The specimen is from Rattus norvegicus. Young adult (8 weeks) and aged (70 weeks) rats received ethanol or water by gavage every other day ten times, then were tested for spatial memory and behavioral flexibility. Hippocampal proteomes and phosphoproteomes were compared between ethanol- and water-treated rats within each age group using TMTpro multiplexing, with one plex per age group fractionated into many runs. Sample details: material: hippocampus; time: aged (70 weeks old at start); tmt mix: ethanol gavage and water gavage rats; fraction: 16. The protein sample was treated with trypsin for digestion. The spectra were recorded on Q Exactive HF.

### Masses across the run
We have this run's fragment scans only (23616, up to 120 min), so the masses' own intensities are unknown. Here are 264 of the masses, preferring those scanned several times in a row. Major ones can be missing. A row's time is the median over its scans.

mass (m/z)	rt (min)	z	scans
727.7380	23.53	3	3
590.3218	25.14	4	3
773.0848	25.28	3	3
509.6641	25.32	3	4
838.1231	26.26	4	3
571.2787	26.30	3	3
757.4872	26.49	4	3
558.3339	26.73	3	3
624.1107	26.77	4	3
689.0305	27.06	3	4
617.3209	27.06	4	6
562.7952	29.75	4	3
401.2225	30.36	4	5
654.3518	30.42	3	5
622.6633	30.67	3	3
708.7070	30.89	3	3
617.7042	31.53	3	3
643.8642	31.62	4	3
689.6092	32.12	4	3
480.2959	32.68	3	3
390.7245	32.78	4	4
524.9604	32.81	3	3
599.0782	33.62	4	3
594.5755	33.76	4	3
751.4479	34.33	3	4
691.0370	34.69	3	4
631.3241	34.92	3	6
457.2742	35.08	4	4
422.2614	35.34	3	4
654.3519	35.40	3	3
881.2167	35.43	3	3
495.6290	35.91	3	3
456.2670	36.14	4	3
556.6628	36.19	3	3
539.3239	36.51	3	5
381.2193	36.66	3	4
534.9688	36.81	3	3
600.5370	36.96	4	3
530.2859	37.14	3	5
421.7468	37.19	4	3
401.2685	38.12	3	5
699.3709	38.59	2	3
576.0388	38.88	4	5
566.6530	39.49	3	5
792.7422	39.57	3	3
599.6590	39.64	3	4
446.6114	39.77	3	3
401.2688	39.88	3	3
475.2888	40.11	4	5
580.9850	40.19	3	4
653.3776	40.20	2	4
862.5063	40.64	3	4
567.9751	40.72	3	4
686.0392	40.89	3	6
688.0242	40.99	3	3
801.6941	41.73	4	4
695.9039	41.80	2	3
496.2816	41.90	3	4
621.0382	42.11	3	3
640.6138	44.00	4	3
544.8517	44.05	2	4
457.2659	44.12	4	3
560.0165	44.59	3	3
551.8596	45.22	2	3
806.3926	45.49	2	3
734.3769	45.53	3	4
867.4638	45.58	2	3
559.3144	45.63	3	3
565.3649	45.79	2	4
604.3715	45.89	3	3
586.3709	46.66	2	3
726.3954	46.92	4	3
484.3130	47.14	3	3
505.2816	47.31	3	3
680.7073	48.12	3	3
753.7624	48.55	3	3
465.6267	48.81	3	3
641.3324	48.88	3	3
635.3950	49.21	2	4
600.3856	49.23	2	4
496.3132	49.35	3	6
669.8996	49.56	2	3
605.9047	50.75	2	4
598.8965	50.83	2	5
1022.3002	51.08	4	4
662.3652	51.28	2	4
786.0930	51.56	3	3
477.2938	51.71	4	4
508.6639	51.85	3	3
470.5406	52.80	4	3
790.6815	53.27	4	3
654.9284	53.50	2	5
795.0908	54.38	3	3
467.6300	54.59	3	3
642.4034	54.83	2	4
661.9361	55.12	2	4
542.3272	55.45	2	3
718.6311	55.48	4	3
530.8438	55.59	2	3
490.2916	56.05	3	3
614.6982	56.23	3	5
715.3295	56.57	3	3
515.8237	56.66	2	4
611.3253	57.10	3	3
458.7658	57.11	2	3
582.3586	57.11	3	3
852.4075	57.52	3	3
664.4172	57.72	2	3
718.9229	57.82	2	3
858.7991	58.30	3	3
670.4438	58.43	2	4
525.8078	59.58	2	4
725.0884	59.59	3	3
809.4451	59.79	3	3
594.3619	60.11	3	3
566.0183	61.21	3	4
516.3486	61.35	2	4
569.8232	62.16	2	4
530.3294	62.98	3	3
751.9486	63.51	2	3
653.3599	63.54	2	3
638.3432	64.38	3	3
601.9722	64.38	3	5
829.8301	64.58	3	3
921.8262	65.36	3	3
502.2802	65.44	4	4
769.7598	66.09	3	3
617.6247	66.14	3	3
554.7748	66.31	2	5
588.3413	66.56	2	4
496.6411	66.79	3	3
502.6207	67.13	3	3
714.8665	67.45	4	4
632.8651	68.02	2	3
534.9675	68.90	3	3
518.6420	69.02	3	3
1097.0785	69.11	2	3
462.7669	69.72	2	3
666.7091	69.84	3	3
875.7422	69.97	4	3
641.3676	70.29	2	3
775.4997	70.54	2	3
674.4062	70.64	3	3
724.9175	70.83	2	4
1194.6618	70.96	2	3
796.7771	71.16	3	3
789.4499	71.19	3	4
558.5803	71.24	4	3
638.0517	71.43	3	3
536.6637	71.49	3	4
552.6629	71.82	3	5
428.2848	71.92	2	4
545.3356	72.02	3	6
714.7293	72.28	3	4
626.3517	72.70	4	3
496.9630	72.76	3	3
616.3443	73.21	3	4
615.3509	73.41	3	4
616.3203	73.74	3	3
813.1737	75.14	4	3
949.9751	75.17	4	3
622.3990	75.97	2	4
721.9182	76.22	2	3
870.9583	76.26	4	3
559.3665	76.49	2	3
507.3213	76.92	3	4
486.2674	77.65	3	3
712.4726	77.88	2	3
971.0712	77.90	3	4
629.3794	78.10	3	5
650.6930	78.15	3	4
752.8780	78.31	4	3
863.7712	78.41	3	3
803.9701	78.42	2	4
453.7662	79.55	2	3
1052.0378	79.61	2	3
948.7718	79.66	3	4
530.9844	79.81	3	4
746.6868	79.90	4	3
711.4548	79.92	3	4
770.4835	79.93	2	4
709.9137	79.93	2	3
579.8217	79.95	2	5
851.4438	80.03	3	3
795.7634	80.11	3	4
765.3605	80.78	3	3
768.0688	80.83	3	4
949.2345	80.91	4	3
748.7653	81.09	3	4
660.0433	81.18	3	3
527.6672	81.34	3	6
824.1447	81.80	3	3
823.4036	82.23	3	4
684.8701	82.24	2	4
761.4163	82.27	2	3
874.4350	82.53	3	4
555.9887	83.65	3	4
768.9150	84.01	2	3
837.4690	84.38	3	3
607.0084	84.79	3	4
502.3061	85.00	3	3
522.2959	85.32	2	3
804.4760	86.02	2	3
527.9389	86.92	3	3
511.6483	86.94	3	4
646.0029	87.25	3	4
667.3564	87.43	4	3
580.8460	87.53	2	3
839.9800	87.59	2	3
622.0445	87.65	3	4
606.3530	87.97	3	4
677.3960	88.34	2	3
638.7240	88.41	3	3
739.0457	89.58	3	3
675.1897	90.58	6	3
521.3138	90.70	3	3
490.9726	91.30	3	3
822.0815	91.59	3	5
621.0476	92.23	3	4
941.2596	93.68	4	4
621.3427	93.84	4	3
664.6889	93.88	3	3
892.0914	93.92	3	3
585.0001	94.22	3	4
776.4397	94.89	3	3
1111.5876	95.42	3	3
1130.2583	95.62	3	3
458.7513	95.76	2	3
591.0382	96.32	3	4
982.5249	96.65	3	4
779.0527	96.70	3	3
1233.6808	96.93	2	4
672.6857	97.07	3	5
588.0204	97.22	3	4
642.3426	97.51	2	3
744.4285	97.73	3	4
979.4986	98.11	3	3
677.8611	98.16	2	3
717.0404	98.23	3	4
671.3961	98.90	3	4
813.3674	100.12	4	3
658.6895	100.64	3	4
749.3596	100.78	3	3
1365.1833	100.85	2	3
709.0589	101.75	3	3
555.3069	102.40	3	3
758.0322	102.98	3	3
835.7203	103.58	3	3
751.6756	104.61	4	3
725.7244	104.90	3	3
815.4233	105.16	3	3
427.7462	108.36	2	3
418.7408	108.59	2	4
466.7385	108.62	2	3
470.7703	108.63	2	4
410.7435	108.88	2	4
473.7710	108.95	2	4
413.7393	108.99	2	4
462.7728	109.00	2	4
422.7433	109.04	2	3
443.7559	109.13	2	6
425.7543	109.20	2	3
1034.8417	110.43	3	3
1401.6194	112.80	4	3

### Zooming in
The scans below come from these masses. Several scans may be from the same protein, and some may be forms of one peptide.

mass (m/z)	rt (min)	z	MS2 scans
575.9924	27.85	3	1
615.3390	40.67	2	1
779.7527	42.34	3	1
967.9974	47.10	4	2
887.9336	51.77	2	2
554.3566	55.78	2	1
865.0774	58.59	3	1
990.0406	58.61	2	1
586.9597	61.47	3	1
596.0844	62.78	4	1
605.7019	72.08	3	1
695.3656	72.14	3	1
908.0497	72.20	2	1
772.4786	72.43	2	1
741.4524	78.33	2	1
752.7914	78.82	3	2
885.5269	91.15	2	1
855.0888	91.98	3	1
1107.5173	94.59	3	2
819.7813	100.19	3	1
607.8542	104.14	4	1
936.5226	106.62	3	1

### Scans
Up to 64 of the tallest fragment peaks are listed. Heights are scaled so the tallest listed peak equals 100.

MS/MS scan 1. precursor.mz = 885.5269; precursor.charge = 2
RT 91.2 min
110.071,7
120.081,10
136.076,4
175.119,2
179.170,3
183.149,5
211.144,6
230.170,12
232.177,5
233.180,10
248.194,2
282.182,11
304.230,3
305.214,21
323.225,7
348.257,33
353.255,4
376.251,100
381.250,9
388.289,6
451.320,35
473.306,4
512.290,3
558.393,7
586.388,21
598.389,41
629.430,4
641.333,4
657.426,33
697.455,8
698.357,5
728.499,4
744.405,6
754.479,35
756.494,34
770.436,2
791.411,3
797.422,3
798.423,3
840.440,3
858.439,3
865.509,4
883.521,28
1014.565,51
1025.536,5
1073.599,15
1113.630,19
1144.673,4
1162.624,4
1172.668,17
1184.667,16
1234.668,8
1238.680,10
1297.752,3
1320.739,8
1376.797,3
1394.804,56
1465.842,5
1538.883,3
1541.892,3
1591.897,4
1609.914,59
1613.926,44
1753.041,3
Candidate peptides:
1) (tmtpro)-APLAVMEGVFK(tmtpro) (confidence 0.99)
Matched peaks: y1 (451.320) | y2 (598.389) | y3 (697.455) | y4 (754.479) | y5 (883.521) | y6 (1014.565) | y7 (1113.630) | y8 (1184.667) | y9 (1297.752) | y10 (1394.804) | b1 (376.251) | b2 (473.306) | b3 (586.388) | b4 (657.426) | b5 (756.494) | b8 (1073.599) | b9 (1172.668) | y5-H2O (865.509) | y10-H2O (1376.797) | a1 (348.257) | a3 (558.393) | a4 (629.430) | a5 (728.499) | a9 (1144.673) | int. PL-CO (183.149) | int. PL (211.144) | int. PLA (282.182) | int. PLAV (381.250) | int. PLAVM (512.290) | int. PLAVME (641.333) | F immonium (120.081) | cleaved tag (305.214)

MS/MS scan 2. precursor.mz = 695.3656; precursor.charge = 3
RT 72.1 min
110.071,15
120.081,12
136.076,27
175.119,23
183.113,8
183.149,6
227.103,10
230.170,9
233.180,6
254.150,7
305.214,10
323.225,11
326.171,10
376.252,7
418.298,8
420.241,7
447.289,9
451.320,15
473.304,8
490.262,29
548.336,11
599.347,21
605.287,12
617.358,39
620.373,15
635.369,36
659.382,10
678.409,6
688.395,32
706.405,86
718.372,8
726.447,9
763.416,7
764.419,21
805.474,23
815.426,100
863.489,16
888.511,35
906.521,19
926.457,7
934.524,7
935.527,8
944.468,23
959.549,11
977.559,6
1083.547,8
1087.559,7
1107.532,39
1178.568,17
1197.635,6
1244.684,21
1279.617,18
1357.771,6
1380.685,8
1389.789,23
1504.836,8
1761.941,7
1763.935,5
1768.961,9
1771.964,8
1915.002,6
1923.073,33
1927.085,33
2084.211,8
Candidate peptides:
1) (tmtpro)-AATSAVTAYEPLDSLDR (confidence 0.99)
Matched peaks: y1 (175.119) | y4 (490.262) | y5 (605.287) | y6 (718.372) | y7 (815.426) | y8 (944.468) | y9 (1107.532) | y10 (1178.568) | y11 (1279.617) | b1 (376.252) | b2 (447.289) | b3 (548.336) | b4 (635.369) | b5 (706.405) | b6 (805.474) | b7 (906.521) | b8 (977.559) | y8-H2O (926.457) | b4-H2O (617.358) | b5-H2O (688.395) | b7-H2O (888.511) | b8-H2O (959.549) | a5 (678.409) | int. EP (227.103) | int. PLD (326.171) | Y immonium (136.076) | cleaved tag (305.214)

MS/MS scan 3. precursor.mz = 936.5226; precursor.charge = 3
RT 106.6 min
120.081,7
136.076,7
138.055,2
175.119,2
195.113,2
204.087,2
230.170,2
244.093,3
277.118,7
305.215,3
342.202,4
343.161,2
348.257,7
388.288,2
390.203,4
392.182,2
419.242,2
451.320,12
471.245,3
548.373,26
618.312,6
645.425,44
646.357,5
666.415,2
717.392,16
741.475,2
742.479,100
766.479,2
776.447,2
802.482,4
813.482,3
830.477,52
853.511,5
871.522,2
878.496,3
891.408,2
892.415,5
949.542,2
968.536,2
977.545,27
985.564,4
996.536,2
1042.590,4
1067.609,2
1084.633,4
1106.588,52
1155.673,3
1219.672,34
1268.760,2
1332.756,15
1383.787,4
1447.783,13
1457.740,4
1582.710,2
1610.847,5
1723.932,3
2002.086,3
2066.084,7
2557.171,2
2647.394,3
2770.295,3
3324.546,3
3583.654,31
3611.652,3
Candidate peptides:
1) (tmtpro)-PPM(ox)AIFELLDYIVNEPPPK(tmtpro) (confidence 0.70)
2) (tmtpro)-P(ox)PMAIFELLDYIVNEPPPK(tmtpro) (confidence 0.15)
3) (tmtpro)-PP(ox)MAIFELLDYIVNEPPPK(tmtpro) (confidence 0.15)
Matched peaks under the best match: y1 (451.320) | y2 (548.373) | y3 (645.425) | y4 (742.479) | y5 (871.522) | y6 (985.564) | y7 (1084.633) | b3 (646.357) | b4 (717.392) | b5 (830.477) | b6 (977.545) | b7 (1106.588) | b8 (1219.672) | b9 (1332.756) | b10 (1447.783) | b11 (1610.847) | b12 (1723.932) | b15 (2066.084) | y5-H2O (853.511) | y6-NH3 (968.536) | y7-NH3 (1067.609) | b5-CH4SO (766.479) | b7-CH4SO (1042.590) | b8-CH4SO (1155.673) | b9-CH4SO (1268.760) | b10-CH4SO (1383.787) | b15-CH4SO (2002.086) | a5 (802.482) | int. PP (195.113) | int. NE (244.093) | int. FE (277.118) | int. LLD (342.202) | int. VNE (343.161) | int. IFE (390.203) | int. LDY (392.182) | int. ELLD (471.245) | F immonium (120.081) | Y immonium (136.076) | cleaved tag (305.215)

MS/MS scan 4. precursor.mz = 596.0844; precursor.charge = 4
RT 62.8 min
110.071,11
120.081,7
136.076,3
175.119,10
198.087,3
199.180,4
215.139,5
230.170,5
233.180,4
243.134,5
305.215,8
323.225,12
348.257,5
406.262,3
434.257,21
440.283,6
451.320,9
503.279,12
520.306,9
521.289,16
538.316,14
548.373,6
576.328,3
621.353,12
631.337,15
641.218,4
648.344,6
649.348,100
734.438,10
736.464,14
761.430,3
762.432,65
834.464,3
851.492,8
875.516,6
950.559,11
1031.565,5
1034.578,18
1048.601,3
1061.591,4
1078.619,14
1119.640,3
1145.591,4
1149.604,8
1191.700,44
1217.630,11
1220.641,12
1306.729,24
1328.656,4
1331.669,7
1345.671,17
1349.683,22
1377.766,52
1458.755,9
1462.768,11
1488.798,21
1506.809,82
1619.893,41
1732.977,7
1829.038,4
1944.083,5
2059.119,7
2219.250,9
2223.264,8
Candidate peptides:
1) (tmtpro)-ESQLLEADLQVDK(tmtpro)ER (confidence 0.99)
Matched peaks: y1 (175.119) | y3 (736.464) | y4 (851.492) | y5 (950.559) | y6 (1078.619) | y7 (1191.700) | y8 (1306.729) | y9 (1377.766) | y10 (1506.809) | y11 (1619.893) | y12 (1732.977) | b1 (434.257) | b2 (521.289) | b3 (649.348) | b4 (762.432) | b5 (875.516) | y4-NH3 (834.464) | y6-NH3 (1061.591) | y10-H2O (1488.798) | b2-H2O (503.279) | b3-H2O (631.337) | a1 (406.262) | a3 (621.353) | a4 (734.438) | int. LE-CO (215.139) | int. LE (243.134) | cleaved tag (305.215)

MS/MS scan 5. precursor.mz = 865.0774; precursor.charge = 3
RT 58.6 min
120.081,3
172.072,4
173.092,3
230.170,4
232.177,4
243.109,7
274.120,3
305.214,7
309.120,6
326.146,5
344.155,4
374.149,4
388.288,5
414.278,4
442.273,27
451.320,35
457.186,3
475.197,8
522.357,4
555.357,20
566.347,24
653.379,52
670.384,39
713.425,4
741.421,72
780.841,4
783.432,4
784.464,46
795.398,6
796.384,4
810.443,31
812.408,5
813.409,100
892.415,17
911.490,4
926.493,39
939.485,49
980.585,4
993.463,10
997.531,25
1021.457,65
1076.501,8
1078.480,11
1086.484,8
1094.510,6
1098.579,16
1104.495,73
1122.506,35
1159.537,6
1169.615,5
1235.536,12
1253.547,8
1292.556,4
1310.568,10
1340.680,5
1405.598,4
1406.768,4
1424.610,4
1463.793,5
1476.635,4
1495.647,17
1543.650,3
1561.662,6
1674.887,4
Candidate peptides:
1) (tmtpro)-HLDAC(triox)ETMGNATAIC(cam)SDK(tmtpro) (confidence 0.90)
Matched peaks: y1 (451.320) | y2 (566.347) | y3 (653.379) | y4 (813.409) | y5 (926.493) | y6 (997.531) | y7 (1098.579) | y8 (1169.615) | y10 (1340.680) | b1 (442.273) | b2 (555.357) | b3 (670.384) | b4 (741.421) | b5 (892.415) | b6 (1021.457) | b7 (1122.506) | b8 (1253.547) | b9 (1310.568) | b10 (1424.610) | b11 (1495.647) | y4-H2O (795.398) | y4-NH3 (796.384) | b7-H2O (1104.495) | b8-H2O (1235.536) | b9-H2O (1292.556) | a1 (414.278) | a4 (713.425) | a6 (993.463) | a7 (1094.510) | int. GN (172.072) | int. AT (173.092) | int. GNA (243.109) | int. IC(cam) (274.120) | int. GNAT (344.155) | int. MGNA (374.149) | cleaved tag (305.214)

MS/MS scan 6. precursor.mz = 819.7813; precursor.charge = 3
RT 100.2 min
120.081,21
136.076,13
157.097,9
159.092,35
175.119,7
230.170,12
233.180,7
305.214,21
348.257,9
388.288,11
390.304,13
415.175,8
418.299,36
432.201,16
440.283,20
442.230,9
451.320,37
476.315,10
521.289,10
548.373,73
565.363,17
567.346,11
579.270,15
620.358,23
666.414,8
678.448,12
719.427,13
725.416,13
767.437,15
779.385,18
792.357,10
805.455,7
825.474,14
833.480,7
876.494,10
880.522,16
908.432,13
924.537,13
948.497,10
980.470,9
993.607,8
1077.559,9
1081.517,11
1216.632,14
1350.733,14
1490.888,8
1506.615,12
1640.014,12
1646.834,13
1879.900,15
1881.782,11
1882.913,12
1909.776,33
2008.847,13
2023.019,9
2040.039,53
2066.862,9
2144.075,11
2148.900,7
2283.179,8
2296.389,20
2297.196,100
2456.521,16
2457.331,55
Candidate peptides:
1) (tmtpro)-LPSGVFSLEFQDFVNK(tmtpro) plus a sodium ion in place of a proton (+21.982 Da), site not determined (confidence 0.40)
Matched peaks: y1 (451.320) | y2 (565.363) | y15 (2040.039) | b1 (418.299) | b12 (1646.834) | y15-NH3 (2023.019) | a1 (390.304) | p (2457.331) | F immonium (120.081) | cleaved tag (305.214)

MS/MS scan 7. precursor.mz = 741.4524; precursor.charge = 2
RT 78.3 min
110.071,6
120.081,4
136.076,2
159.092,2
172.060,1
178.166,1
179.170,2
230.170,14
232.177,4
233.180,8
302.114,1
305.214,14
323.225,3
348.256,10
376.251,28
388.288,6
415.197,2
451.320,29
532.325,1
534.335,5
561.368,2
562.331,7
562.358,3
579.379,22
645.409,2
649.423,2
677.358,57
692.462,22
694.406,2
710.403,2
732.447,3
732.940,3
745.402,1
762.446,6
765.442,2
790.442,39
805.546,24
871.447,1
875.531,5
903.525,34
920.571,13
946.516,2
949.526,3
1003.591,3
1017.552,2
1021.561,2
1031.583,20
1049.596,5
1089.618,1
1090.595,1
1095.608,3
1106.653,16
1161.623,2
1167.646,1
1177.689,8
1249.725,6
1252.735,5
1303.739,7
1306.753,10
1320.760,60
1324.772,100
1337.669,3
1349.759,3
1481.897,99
Candidate peptides:
1) (tmtpro)-AWDLLQK(tmtpro) (confidence 0.99)
Matched peaks: y1 (451.320) | y2 (579.379) | y3 (692.462) | y4 (805.546) | y5 (920.571) | y6 (1106.653) | b1 (376.251) | b2 (562.331) | b3 (677.358) | b4 (790.442) | b5 (903.525) | b6 (1031.583) | y2-H2O (561.368) | y2-NH3 (562.358) | y6-NH3 (1089.618) | a1 (348.256) | a2 (534.335) | a4 (762.446) | a5 (875.531) | a6 (1003.591) | p-H2O²⁺ (732.447) | p-NH3²⁺ (732.940) | p (1481.897) | int. WD (302.114) | int. WDL (415.197) | W immonium (159.092) | cleaved tag (305.214)

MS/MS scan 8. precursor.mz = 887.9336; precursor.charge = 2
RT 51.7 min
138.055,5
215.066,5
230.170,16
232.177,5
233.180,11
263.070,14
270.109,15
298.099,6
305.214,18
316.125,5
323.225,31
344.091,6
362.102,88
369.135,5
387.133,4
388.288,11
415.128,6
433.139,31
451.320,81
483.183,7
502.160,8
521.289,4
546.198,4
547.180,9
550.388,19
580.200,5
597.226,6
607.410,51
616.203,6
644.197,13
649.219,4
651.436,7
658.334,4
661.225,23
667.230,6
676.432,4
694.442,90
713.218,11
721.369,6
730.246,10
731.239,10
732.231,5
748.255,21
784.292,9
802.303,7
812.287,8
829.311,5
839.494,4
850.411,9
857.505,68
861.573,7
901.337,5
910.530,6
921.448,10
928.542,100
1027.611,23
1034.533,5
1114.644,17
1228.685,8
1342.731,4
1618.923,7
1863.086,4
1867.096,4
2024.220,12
Candidate peptides:
1) (ac)-GDM(ox)ANNSVAYSGVK(tmtpro) (confidence 0.99)
Matched peaks: y1 (451.320) | y2 (550.388) | y3 (607.410) | y4 (694.442) | y5 (857.505) | y6 (928.542) | y7 (1027.611) | y8 (1114.644) | y9 (1228.685) | y10 (1342.731) | b2 (215.066) | b3 (362.102) | b4 (433.139) | b5 (547.180) | b6 (661.225) | b7 (748.255) | y4-H2O (676.432) | y5-H2O (839.494) | y6-H2O (910.530) | b3-H2O (344.091) | b4-H2O (415.128) | b5-CH4SO (483.183) | b6-CH4SO (597.226) | b6-NH3 (644.197) | b7-H2O (730.246) | b8-H2O (829.311) | b9-NH3 (901.337) | int. DM(ox) (263.070) | int. NNS (316.125) | cleaved tag (305.214)

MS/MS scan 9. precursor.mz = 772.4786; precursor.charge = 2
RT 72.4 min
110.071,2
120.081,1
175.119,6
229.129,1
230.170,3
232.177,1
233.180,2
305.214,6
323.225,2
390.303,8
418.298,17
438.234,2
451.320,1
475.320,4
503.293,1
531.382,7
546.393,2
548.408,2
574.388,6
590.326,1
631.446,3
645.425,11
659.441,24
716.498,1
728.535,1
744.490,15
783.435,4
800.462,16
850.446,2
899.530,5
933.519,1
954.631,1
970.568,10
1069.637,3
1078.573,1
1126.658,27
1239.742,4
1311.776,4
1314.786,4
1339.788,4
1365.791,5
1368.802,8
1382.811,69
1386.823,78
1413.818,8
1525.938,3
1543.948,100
Candidate peptides:
1) (tmtpro)-IGVAVPLSGTVAR (confidence 0.99)
Matched peaks: y1 (175.119) | y5 (503.293) | y6 (590.326) | y8 (800.462) | y9 (899.530) | y10 (970.568) | y11 (1069.637) | y12 (1126.658) | b1 (418.298) | b2 (475.320) | b3 (574.388) | b4 (645.425) | b5 (744.490) | b7 (954.631) | y2-NH3 (229.129) | y8-NH3 (783.435) | a1 (390.303) | a3 (546.393) | a5 (716.498) | p (1543.948) | cleaved tag (305.214)

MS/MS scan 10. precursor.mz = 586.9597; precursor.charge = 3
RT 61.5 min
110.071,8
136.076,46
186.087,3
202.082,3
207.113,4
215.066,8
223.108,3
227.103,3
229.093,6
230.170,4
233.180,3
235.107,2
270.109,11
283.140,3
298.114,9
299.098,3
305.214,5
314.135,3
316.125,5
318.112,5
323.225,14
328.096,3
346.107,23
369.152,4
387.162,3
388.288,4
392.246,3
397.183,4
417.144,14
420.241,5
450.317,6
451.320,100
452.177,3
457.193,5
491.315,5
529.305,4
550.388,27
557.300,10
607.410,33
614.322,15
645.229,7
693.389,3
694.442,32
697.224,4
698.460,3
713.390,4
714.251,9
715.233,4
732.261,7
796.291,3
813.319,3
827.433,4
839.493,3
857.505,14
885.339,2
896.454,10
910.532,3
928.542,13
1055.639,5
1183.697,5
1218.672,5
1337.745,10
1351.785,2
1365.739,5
Compared with scan 8, the neutral mass is about 16.00 Da lighter. Shared peaks include that scan's b2, y1, y2, y3, y4, y5 and y6. Shifted by that mass: scan 8's b3 to 346.107, b4 to 417.144, b6 to 645.229, b7 to 732.261.
Candidate peptides:
1) (ac)-GDMANNSVAYSGVK(tmtpro) (confidence 0.99)
Matched peaks: y1 (451.320) | y2 (550.388) | y3 (607.410) | y4 (694.442) | y5 (857.505) | y6 (928.542) | b2 (215.066) | b3 (346.107) | b4 (417.144) | b6 (645.229) | b7 (732.261) | y5-H2O (839.493) | y6-H2O (910.532) | b3-H2O (328.096) | b7-H2O (714.251) | b7-NH3 (715.233) | b8-H2O (813.319) | b9-NH3 (885.339) | a3 (318.112) | int. AN (186.087) | int. NS (202.082) | int. AY-CO (207.113) | int. NN (229.093) | int. AY (235.107) | int. NNS-H2O (298.114) | int. NNS (316.125) | int. ANNS (387.162) | Y immonium (136.076) | cleaved tag (305.214)

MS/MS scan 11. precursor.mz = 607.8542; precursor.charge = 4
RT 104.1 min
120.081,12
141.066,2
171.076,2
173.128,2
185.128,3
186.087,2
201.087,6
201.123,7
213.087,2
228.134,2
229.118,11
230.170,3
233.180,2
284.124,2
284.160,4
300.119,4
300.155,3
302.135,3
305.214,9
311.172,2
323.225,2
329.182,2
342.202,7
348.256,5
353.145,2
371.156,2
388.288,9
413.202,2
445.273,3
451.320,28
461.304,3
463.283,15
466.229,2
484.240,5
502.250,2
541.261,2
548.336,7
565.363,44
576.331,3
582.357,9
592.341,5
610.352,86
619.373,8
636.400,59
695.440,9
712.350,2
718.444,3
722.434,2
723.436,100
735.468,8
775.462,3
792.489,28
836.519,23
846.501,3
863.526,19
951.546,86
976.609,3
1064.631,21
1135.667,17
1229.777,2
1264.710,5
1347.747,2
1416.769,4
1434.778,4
Candidate peptides:
1) (tmtpro)-GTFLLDLAETSLAGVANK(tmtpro) (confidence 0.99)
Matched peaks: y1 (451.320) | y2 (565.363) | y3 (636.400) | y4 (735.468) | y5 (792.489) | y6 (863.526) | y7 (976.609) | b2 (463.283) | b3 (610.352) | b4 (723.436) | b5 (836.519) | b6 (951.546) | b7 (1064.631) | b8 (1135.667) | b9 (1264.710) | y2-NH3 (548.336) | y3-NH3 (619.373) | y4-NH3 (718.444) | y5-NH3 (775.462) | y6-NH3 (846.501) | b2-H2O (445.273) | b3-H2O (592.341) | b10-H2O (1347.747) | b11-H2O (1434.778) | a3 (582.357) | a4 (695.440) | int. SL-CO (173.128) | int. LA (185.128) | int. AN (186.087) | int. AE (201.087) | int. SL (201.123) | int. AGV (228.134) | int. LD (229.118) | int. AET-H2O (284.124) | int. DLA (300.155) | int. AET (302.135) | int. SLAG (329.182) | int. LLD (342.202) | F immonium (120.081) | cleaved tag (305.214)

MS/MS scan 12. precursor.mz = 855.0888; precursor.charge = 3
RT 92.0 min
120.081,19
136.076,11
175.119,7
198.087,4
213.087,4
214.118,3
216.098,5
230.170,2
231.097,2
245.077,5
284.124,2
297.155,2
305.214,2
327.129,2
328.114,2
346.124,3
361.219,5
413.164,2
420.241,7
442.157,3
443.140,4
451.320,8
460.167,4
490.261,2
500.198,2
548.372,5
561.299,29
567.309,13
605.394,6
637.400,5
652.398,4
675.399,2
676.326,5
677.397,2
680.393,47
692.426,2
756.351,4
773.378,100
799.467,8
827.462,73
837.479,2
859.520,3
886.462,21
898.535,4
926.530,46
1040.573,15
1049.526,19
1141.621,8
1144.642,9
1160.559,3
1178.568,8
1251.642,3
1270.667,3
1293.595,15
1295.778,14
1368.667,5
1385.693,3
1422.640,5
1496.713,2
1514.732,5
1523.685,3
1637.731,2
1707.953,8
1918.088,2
Candidate peptides:
1) (tmtpro)-DFLFVNTEDEYIPDAESVR (confidence 0.99)
Matched peaks: y1 (175.119) | y3 (361.219) | y4 (490.261) | y5 (561.299) | y6 (676.326) | y7 (773.378) | y8 (886.462) | y9 (1049.526) | y10 (1178.568) | y11 (1293.595) | y12 (1422.640) | y13 (1523.685) | y14 (1637.731) | b1 (420.241) | b2 (567.309) | b3 (680.393) | b4 (827.462) | b5 (926.530) | b6 (1040.573) | b7 (1141.621) | b8 (1270.667) | b9 (1385.693) | b10 (1514.732) | y7-NH3 (756.351) | y10-H2O (1160.559) | b9-NH3 (1368.667) | b10-H2O (1496.713) | a3 (652.398) | a4 (799.467) | a5 (898.535) | int. NT-H2O (198.087) | int. PD (213.087) | int. VN (214.118) | int. NT (216.098) | int. TE (231.097) | int. ED (245.077) | int. PDA (284.124) | int. TED-H2O (328.114) | int. TED (346.124) | int. PDAE (413.164) | int. NTED (460.167) | int. PDAES (500.198) | F immonium (120.081) | Y immonium (136.076) | cleaved tag (305.214)

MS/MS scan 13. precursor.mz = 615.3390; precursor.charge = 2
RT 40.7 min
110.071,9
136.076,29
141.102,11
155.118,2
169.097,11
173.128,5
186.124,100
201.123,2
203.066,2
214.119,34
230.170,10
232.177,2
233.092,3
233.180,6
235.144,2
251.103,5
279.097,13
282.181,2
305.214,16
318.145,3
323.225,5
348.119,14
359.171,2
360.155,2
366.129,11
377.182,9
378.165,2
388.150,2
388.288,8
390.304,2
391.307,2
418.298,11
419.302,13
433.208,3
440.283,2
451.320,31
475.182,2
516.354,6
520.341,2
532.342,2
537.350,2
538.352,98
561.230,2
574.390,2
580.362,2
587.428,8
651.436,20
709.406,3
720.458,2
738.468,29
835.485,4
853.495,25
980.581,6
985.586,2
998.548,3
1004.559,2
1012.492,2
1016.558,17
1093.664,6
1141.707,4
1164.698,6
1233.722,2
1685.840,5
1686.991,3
Candidate peptides:
1) NVYDSISK(tmtpro) (confidence 0.99)
Matched peaks: y1 (451.320) | y2 (538.352) | y3 (651.436) | y4 (738.468) | y5 (853.495) | y6 (1016.558) | b2 (214.119) | b3 (377.182) | y2-H2O (520.341) | y4-H2O (720.458) | y5-H2O (835.485) | y6-H2O (998.548) | b3-H2O (359.171) | b3-NH3 (360.155) | b4-NH3 (475.182) | b5-H2O (561.230) | a2 (186.124) | int. SI-CO (173.128) | int. SI (201.123) | int. DS (203.066) | int. YD-CO (251.103) | int. YD (279.097) | int. YDS-H2O (348.119) | int. YDS (366.129) | int. VYD (378.165) | Y immonium (136.076) | cleaved tag (305.214)

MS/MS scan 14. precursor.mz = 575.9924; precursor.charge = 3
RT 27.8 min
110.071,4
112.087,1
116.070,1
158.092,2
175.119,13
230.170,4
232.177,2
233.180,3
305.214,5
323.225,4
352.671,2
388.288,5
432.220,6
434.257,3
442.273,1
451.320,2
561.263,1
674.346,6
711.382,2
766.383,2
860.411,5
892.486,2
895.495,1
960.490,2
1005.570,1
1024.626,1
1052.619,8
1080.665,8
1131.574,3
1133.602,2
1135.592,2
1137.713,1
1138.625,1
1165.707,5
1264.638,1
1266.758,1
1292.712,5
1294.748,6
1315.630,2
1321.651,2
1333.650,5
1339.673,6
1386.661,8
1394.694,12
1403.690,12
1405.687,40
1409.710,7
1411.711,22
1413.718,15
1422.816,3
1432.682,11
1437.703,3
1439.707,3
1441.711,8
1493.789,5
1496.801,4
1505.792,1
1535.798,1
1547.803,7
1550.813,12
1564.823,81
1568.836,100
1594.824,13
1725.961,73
Candidate peptides:
1) (tmtpro)-EK(tmtpro)GEIEQER (confidence 0.90)
Matched peaks: y1 (175.119) | y3 (432.220) | y4 (561.263) | y5 (674.346) | y7 (860.411) | y8 (1292.712) | b1 (434.257) | b4 (1052.619) | b5 (1165.707) | b6 (1294.748) | b7 (1422.816) | y1-NH3 (158.092) | a4 (1024.626) | a5 (1137.713) | a6 (1266.758) | p (1725.961) | R-NH3 immonium (112.087) | cleaved tag (305.214)

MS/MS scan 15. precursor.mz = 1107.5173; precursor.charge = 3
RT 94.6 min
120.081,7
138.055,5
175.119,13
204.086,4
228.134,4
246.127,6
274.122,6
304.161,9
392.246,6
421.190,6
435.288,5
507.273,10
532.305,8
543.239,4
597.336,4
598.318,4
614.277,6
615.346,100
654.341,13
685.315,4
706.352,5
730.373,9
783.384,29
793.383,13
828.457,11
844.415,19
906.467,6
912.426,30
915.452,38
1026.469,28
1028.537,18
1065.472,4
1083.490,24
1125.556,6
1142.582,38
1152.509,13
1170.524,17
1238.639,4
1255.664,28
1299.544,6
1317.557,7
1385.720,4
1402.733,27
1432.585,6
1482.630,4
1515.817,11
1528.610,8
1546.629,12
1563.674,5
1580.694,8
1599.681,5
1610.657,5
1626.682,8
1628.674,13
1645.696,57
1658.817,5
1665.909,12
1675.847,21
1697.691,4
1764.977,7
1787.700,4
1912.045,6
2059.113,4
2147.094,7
Candidate peptides:
1) (tmtpro)-SDFEENGSM(ox)DNVC(cam)LFLNLANDPTIER (confidence 0.99)
Matched peaks: y1 (175.119) | y2 (304.161) | y5 (615.346) | y6 (730.373) | y7 (844.415) | y8 (915.452) | y9 (1028.537) | y10 (1142.582) | y11 (1255.664) | y12 (1402.733) | y13 (1515.817) | y14 (1675.847) | b1 (392.246) | b2 (507.273) | b3 (654.341) | b4 (783.384) | b5 (912.426) | b6 (1026.469) | b7 (1083.490) | b8 (1170.524) | b9 (1317.557) | b10 (1432.585) | b11 (1546.629) | b12 (1645.696) | y5-H2O (597.336) | y5-NH3 (598.318) | y10-NH3 (1125.556) | y11-NH3 (1238.639) | y14-NH3 (1658.817) | b7-H2O (1065.472) | b8-H2O (1152.509) | b9-H2O (1299.544) | b11-CH4SO (1482.630) | b11-H2O (1528.610) | b12-NH3 (1628.674) | int. LN (228.134) | int. C(cam)L-CO (246.127) | int. C(cam)L (274.122) | int. C(cam)LF (421.190) | F immonium (120.081)

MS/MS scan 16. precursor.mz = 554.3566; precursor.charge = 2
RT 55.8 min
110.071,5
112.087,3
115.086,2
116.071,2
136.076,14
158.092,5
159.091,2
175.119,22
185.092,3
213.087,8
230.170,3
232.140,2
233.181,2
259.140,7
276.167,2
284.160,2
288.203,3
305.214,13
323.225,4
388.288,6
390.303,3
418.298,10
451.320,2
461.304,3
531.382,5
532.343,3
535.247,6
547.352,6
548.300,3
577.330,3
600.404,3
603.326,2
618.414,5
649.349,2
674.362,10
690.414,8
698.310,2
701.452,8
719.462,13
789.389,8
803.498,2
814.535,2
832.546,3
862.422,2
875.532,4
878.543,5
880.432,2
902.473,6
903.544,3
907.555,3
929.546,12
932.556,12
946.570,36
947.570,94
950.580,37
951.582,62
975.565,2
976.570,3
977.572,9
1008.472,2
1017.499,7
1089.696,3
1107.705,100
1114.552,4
Candidate peptides:
1) (tmtpro)-IISTITR (confidence 0.90)
2) (tmtpro)-LLSTLTR (confidence 0.10)
Matched peaks under the best match: y1 (175.119) | y2 (276.167) | y5 (577.330) | y6 (690.414) | b1 (418.298) | b2 (531.382) | b3 (618.414) | b4 (719.462) | b5 (832.546) | y1-NH3 (158.092) | y2-NH3 (259.140) | b3-H2O (600.404) | b4-H2O (701.452) | b5-H2O (814.535) | a1 (390.303) | p (1107.705) | R-NH3 immonium (112.087) | cleaved tag (305.214)

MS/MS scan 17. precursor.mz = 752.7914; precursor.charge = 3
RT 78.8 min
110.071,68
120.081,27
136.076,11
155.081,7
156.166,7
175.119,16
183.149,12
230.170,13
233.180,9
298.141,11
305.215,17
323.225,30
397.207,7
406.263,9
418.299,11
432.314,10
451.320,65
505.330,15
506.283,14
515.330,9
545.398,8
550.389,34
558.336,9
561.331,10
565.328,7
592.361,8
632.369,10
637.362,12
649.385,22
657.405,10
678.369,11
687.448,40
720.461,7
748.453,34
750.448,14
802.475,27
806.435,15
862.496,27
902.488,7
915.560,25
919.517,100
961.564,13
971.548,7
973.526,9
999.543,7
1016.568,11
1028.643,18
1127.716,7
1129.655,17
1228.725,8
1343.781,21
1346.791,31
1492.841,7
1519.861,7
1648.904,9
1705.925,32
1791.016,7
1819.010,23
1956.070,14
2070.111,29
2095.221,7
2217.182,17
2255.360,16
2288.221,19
Candidate peptides:
1) (tmtpro)-TVSGVNGPLVILDHVK(tmtpro) (confidence 0.99)
Matched peaks: y1 (451.320) | y2 (550.389) | y3 (687.448) | y4 (802.475) | y5 (915.560) | y6 (1028.643) | y7 (1127.716) | b1 (406.263) | b2 (505.330) | b3 (592.361) | b4 (649.385) | b5 (748.453) | b6 (862.496) | b7 (919.517) | b8 (1016.568) | b9 (1129.655) | b10 (1228.725) | b7-NH3 (902.488) | b8-NH3 (999.543) | a5 (720.461) | int. GP (155.081) | H immonium (110.071) | cleaved tag (305.215)
Further peaks fit a co-eluting peptide: (tmtpro)-GAGAASSTDSLDTLSNGPEGC(cam)VVAAVAAR/4 at m/z 752.88, with y1 (175.119) | y6 (558.336) | b4 (561.331) | b5 (632.369) | y7 (657.405) | b7 (806.435) | y10 (973.526)

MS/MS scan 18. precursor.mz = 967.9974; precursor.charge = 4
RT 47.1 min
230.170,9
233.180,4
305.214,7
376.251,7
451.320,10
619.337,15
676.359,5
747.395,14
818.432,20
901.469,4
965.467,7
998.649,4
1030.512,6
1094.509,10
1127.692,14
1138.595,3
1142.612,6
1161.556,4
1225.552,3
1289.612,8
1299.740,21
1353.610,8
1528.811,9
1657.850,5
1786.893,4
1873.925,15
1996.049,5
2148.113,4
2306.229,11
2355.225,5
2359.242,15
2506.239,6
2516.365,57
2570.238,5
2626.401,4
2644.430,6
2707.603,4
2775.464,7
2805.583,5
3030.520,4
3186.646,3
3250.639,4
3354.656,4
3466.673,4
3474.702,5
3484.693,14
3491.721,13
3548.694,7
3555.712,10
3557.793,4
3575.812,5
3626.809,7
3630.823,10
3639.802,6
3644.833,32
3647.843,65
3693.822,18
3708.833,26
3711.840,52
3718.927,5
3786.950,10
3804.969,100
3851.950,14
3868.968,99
Candidate peptides:
1) (tmtpro)-AQDGAAM(ox)EMQPLK(tmtpro)SEEGGDGDEK(tmtpro)DK(tmtpro) (confidence 0.99)
Matched peaks: y1 (451.320) | y3 (998.649) | y4 (1127.692) | y6 (1299.740) | y9 (1528.811) | y10 (1657.850) | y11 (1786.893) | y12 (1873.925) | y13 (2306.229) | y15 (2516.365) | y16 (2644.430) | y17 (2775.464) | y22 (3250.639) | b1 (376.251) | b3 (619.337) | b4 (676.359) | b5 (747.395) | b6 (818.432) | b7 (965.467) | b8 (1094.509) | b9 (1225.552) | b10 (1353.610) | b13 (1996.049) | b19 (2570.238) | y16-H2O (2626.401) | y22-CH4SO (3186.646) | b7-CH4SO (901.469) | b8-CH4SO (1030.512) | b9-CH4SO (1161.556) | b10-CH4SO (1289.612) | b15-CH4SO (2148.113) | b19-CH4SO (2506.239) | b24-CH4SO (3354.656) | p (3868.968) | cleaved tag (305.214)

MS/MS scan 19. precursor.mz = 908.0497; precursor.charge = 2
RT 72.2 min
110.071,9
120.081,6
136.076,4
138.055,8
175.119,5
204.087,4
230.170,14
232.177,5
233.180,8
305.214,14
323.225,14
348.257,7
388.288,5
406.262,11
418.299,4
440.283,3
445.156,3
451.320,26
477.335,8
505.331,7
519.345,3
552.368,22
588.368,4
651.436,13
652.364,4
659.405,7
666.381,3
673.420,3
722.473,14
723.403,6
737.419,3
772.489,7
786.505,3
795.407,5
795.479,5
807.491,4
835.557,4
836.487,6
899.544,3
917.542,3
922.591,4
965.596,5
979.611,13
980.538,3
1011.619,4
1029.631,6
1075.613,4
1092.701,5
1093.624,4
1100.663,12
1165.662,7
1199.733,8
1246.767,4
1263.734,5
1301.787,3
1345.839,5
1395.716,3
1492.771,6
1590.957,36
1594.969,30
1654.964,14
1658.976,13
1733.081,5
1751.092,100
Candidate peptides:
1) (tmtpro)-TVM(ox)ALGSLAVTK(tmtpro) (confidence 0.99)
Matched peaks: y1 (451.320) | y2 (552.368) | y3 (651.436) | y4 (722.473) | y5 (835.557) | y6 (922.591) | y7 (979.611) | y8 (1092.701) | b1 (406.262) | b2 (505.331) | b3 (652.364) | b4 (723.403) | b5 (836.487) | b7 (980.538) | b8 (1093.624) | b10 (1263.734) | y10-CH4SO (1246.767) | y11-CH4SO (1345.839) | b3-CH4SO (588.368) | b4-CH4SO (659.405) | b5-CH4SO (772.489) | b8-CH4SO (1029.631) | b8-H2O (1075.613) | b9-CH4SO (1100.663) | b10-CH4SO (1199.733) | a2 (477.335) | p-NH3²⁺ (899.544) | cleaved tag (305.214)

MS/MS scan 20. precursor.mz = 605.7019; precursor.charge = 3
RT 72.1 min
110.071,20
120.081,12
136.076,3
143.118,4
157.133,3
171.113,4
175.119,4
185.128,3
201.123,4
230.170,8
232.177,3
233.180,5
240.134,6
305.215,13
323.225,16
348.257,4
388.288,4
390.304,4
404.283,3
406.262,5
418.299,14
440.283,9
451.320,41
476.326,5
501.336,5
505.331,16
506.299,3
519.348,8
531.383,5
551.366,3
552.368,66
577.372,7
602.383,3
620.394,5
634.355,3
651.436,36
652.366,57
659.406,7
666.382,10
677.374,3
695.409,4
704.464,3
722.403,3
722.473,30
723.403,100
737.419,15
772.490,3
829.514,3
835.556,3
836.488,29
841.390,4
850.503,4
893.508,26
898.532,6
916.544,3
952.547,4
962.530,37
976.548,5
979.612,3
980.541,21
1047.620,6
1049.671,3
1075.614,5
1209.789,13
The same neutral mass as scan 19, at another charge and at about the same time. Shared peaks include that scan's b5, b7, y1, y2, y3, y4, y5 and y7.
Candidate peptides:
1) (tmtpro)-TVM(ox)ALGSLAVTK(tmtpro) (confidence 0.99)
Matched peaks: y1 (451.320) | y2 (552.368) | y3 (651.436) | y4 (722.473) | y5 (835.556) | y7 (979.612) | b1 (406.262) | b2 (505.331) | b3 (652.366) | b4 (723.403) | b5 (836.488) | b6 (893.508) | b7 (980.541) | y4-H2O (704.464) | b3-H2O (634.355) | b4-CH4SO (659.406) | b5-CH4SO (772.490) | b6-CH4SO (829.514) | b7-CH4SO (916.544) | b7-H2O (962.530) | b8-H2O (1075.614) | a4 (695.409) | a7 (952.547) | int. LG-CO (143.118) | int. AL-CO (157.133) | int. LG (171.113) | int. AL (185.128) | int. SL (201.123) | cleaved tag (305.215)

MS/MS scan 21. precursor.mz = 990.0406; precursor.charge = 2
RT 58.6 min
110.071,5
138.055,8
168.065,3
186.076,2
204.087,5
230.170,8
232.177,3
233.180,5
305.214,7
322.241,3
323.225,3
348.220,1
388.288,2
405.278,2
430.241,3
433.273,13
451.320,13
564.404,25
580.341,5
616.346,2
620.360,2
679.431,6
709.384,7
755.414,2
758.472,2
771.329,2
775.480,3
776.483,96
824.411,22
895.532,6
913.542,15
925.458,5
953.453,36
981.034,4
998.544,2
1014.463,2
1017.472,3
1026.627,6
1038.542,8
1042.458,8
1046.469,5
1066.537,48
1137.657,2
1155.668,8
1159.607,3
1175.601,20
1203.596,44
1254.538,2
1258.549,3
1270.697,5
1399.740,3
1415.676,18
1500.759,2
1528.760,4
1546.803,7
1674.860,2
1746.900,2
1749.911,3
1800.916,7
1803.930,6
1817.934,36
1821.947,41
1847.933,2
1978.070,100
Candidate peptides:
1) (tmtpro)-QFEDELHPDLK(tmtpro) (confidence 0.99)
Matched peaks: y1 (451.320) | y2 (564.404) | y3 (679.431) | y4 (776.483) | y5 (913.542) | y6 (1026.627) | y7 (1155.668) | y8 (1270.697) | y9 (1399.740) | y10 (1546.803) | b1 (433.273) | b2 (580.341) | b3 (709.384) | b4 (824.411) | b5 (953.453) | b6 (1066.537) | b7 (1203.596) | b9 (1415.676) | b10 (1528.760) | y4-H2O (758.472) | y5-H2O (895.532) | y7-H2O (1137.657) | a1 (405.278) | a5 (925.458) | a6 (1038.542) | a7 (1175.601) | a10 (1500.759) | p-H2O²⁺ (981.034) | H immonium (110.071) | cleaved tag (305.214)

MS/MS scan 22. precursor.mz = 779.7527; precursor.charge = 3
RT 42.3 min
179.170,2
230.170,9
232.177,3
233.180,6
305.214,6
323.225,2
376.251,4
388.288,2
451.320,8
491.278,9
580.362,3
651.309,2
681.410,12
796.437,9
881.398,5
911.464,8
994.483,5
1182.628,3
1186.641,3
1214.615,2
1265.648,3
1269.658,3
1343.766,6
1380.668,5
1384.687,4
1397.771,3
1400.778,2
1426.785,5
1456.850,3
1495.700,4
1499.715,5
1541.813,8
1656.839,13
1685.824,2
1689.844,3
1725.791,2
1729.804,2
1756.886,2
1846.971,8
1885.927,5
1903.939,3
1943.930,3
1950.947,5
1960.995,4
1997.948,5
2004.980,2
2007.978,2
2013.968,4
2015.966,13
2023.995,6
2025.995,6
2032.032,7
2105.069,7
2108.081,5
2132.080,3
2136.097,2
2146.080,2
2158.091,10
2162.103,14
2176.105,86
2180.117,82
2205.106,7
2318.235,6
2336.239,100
Candidate peptides:
1) (tmtpro)-ADC(cam)ETLK(tmtpro)DDTEK(tmtpro) (confidence 0.99)
Matched peaks: y1 (451.320) | y2 (580.362) | y3 (681.410) | y4 (796.437) | y5 (911.464) | y6 (1343.766) | y7 (1456.850) | y10 (1846.971) | b1 (376.251) | b2 (491.278) | b3 (651.309) | b5 (881.398) | b6 (994.483) | b7 (1426.785) | b8 (1541.813) | b9 (1656.839) | cleaved tag (305.214)

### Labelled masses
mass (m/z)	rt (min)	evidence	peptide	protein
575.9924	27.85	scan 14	(tmtpro)-EK(tmtpro)GEIEQER	Atp2b1 (or a close relative)
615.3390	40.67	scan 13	NVYDSISK(tmtpro)	Atp2b1 (or a close relative)
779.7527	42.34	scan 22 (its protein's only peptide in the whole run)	(tmtpro)-ADC(cam)ETLK(tmtpro)DDTEK(tmtpro)	Epb41l5 (rests on one peptide)
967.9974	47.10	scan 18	(tmtpro)-AQDGAAM(ox)EMQPLK(tmtpro)SEEGGDGDEK(tmtpro)DK(tmtpro)	Atp2b1
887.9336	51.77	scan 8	(ac)-GDM(ox)ANNSVAYSGVK(tmtpro)	Atp2b1
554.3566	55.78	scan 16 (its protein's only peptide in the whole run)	(tmtpro)-IISTITR	Clstn1 (rests on one peptide)
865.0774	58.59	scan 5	(tmtpro)-HLDAC(triox)ETMGNATAIC(cam)SDK(tmtpro)	Atp2b1 (or a close relative)
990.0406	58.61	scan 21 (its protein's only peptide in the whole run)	(tmtpro)-QFEDELHPDLK(tmtpro)	Ppil1 (rests on one peptide)
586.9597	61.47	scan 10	(ac)-GDMANNSVAYSGVK(tmtpro)	Atp2b1
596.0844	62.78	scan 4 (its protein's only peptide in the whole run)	(tmtpro)-ESQLLEADLQVDK(tmtpro)ER	Ophn1 (rests on one peptide)
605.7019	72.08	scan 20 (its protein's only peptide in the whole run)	(tmtpro)-TVM(ox)ALGSLAVTK(tmtpro)	Tagln (rests on one peptide)
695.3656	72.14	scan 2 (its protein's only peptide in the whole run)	(tmtpro)-AATSAVTAYEPLDSLDR	Rbm15 (rests on one peptide)
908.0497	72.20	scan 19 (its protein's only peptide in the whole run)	(tmtpro)-TVM(ox)ALGSLAVTK(tmtpro)	Tagln (rests on one peptide)
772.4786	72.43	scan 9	(tmtpro)-IGVAVPLSGTVAR	Usp31
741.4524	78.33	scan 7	(tmtpro)-AWDLLQK(tmtpro)	Usp31
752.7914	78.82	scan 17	(tmtpro)-TVSGVNGPLVILDHVK(tmtpro)	Atp6v1b2
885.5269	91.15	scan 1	(tmtpro)-APLAVMEGVFK(tmtpro)	Usp31
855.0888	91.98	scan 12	(tmtpro)-DFLFVNTEDEYIPDAESVR	Usp31
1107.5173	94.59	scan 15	(tmtpro)-SDFEENGSM(ox)DNVC(cam)LFLNLANDPTIER	Atp6v1b2
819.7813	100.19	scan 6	(tmtpro)-LPSGVFSLEFQDFVNK(tmtpro) + a sodium ion in place of a proton (+21.982 Da) (site open) (only a guess)	Map2k1, if the peptide is right
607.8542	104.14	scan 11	(tmtpro)-GTFLLDLAETSLAGVANK(tmtpro)	Slc4a1
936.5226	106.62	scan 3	(tmtpro)-PPM(ox)AIFELLDYIVNEPPPK(tmtpro) (site uncertain)	Map2k1

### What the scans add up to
- Scans 1, 7, 9 and 12: 4 peptides of ubiquitinyl hydrolase 1 (Usp31, D3ZU27). These scans cover residues 333-345, 482-488, 562-580 and 936-946 of its 1349 residues.
- Scans 5, 8, 10, 13, 14 and 18: 5 peptides of Plasma membrane calcium-transporting ATPase 1 (Atp2b1, P11505). These scans cover residues 2-15, 325-349, 459-476, 746-754 and 847-854 of its 1220 residues. 3 of the peptides could also come from a close relative.
- Scans 15 and 17: 2 peptides of V-type proton ATPase subunit B, brain isoform (Atp6v1b2, P62815). These scans cover residues 49-64 and 246-271 of its 511 residues.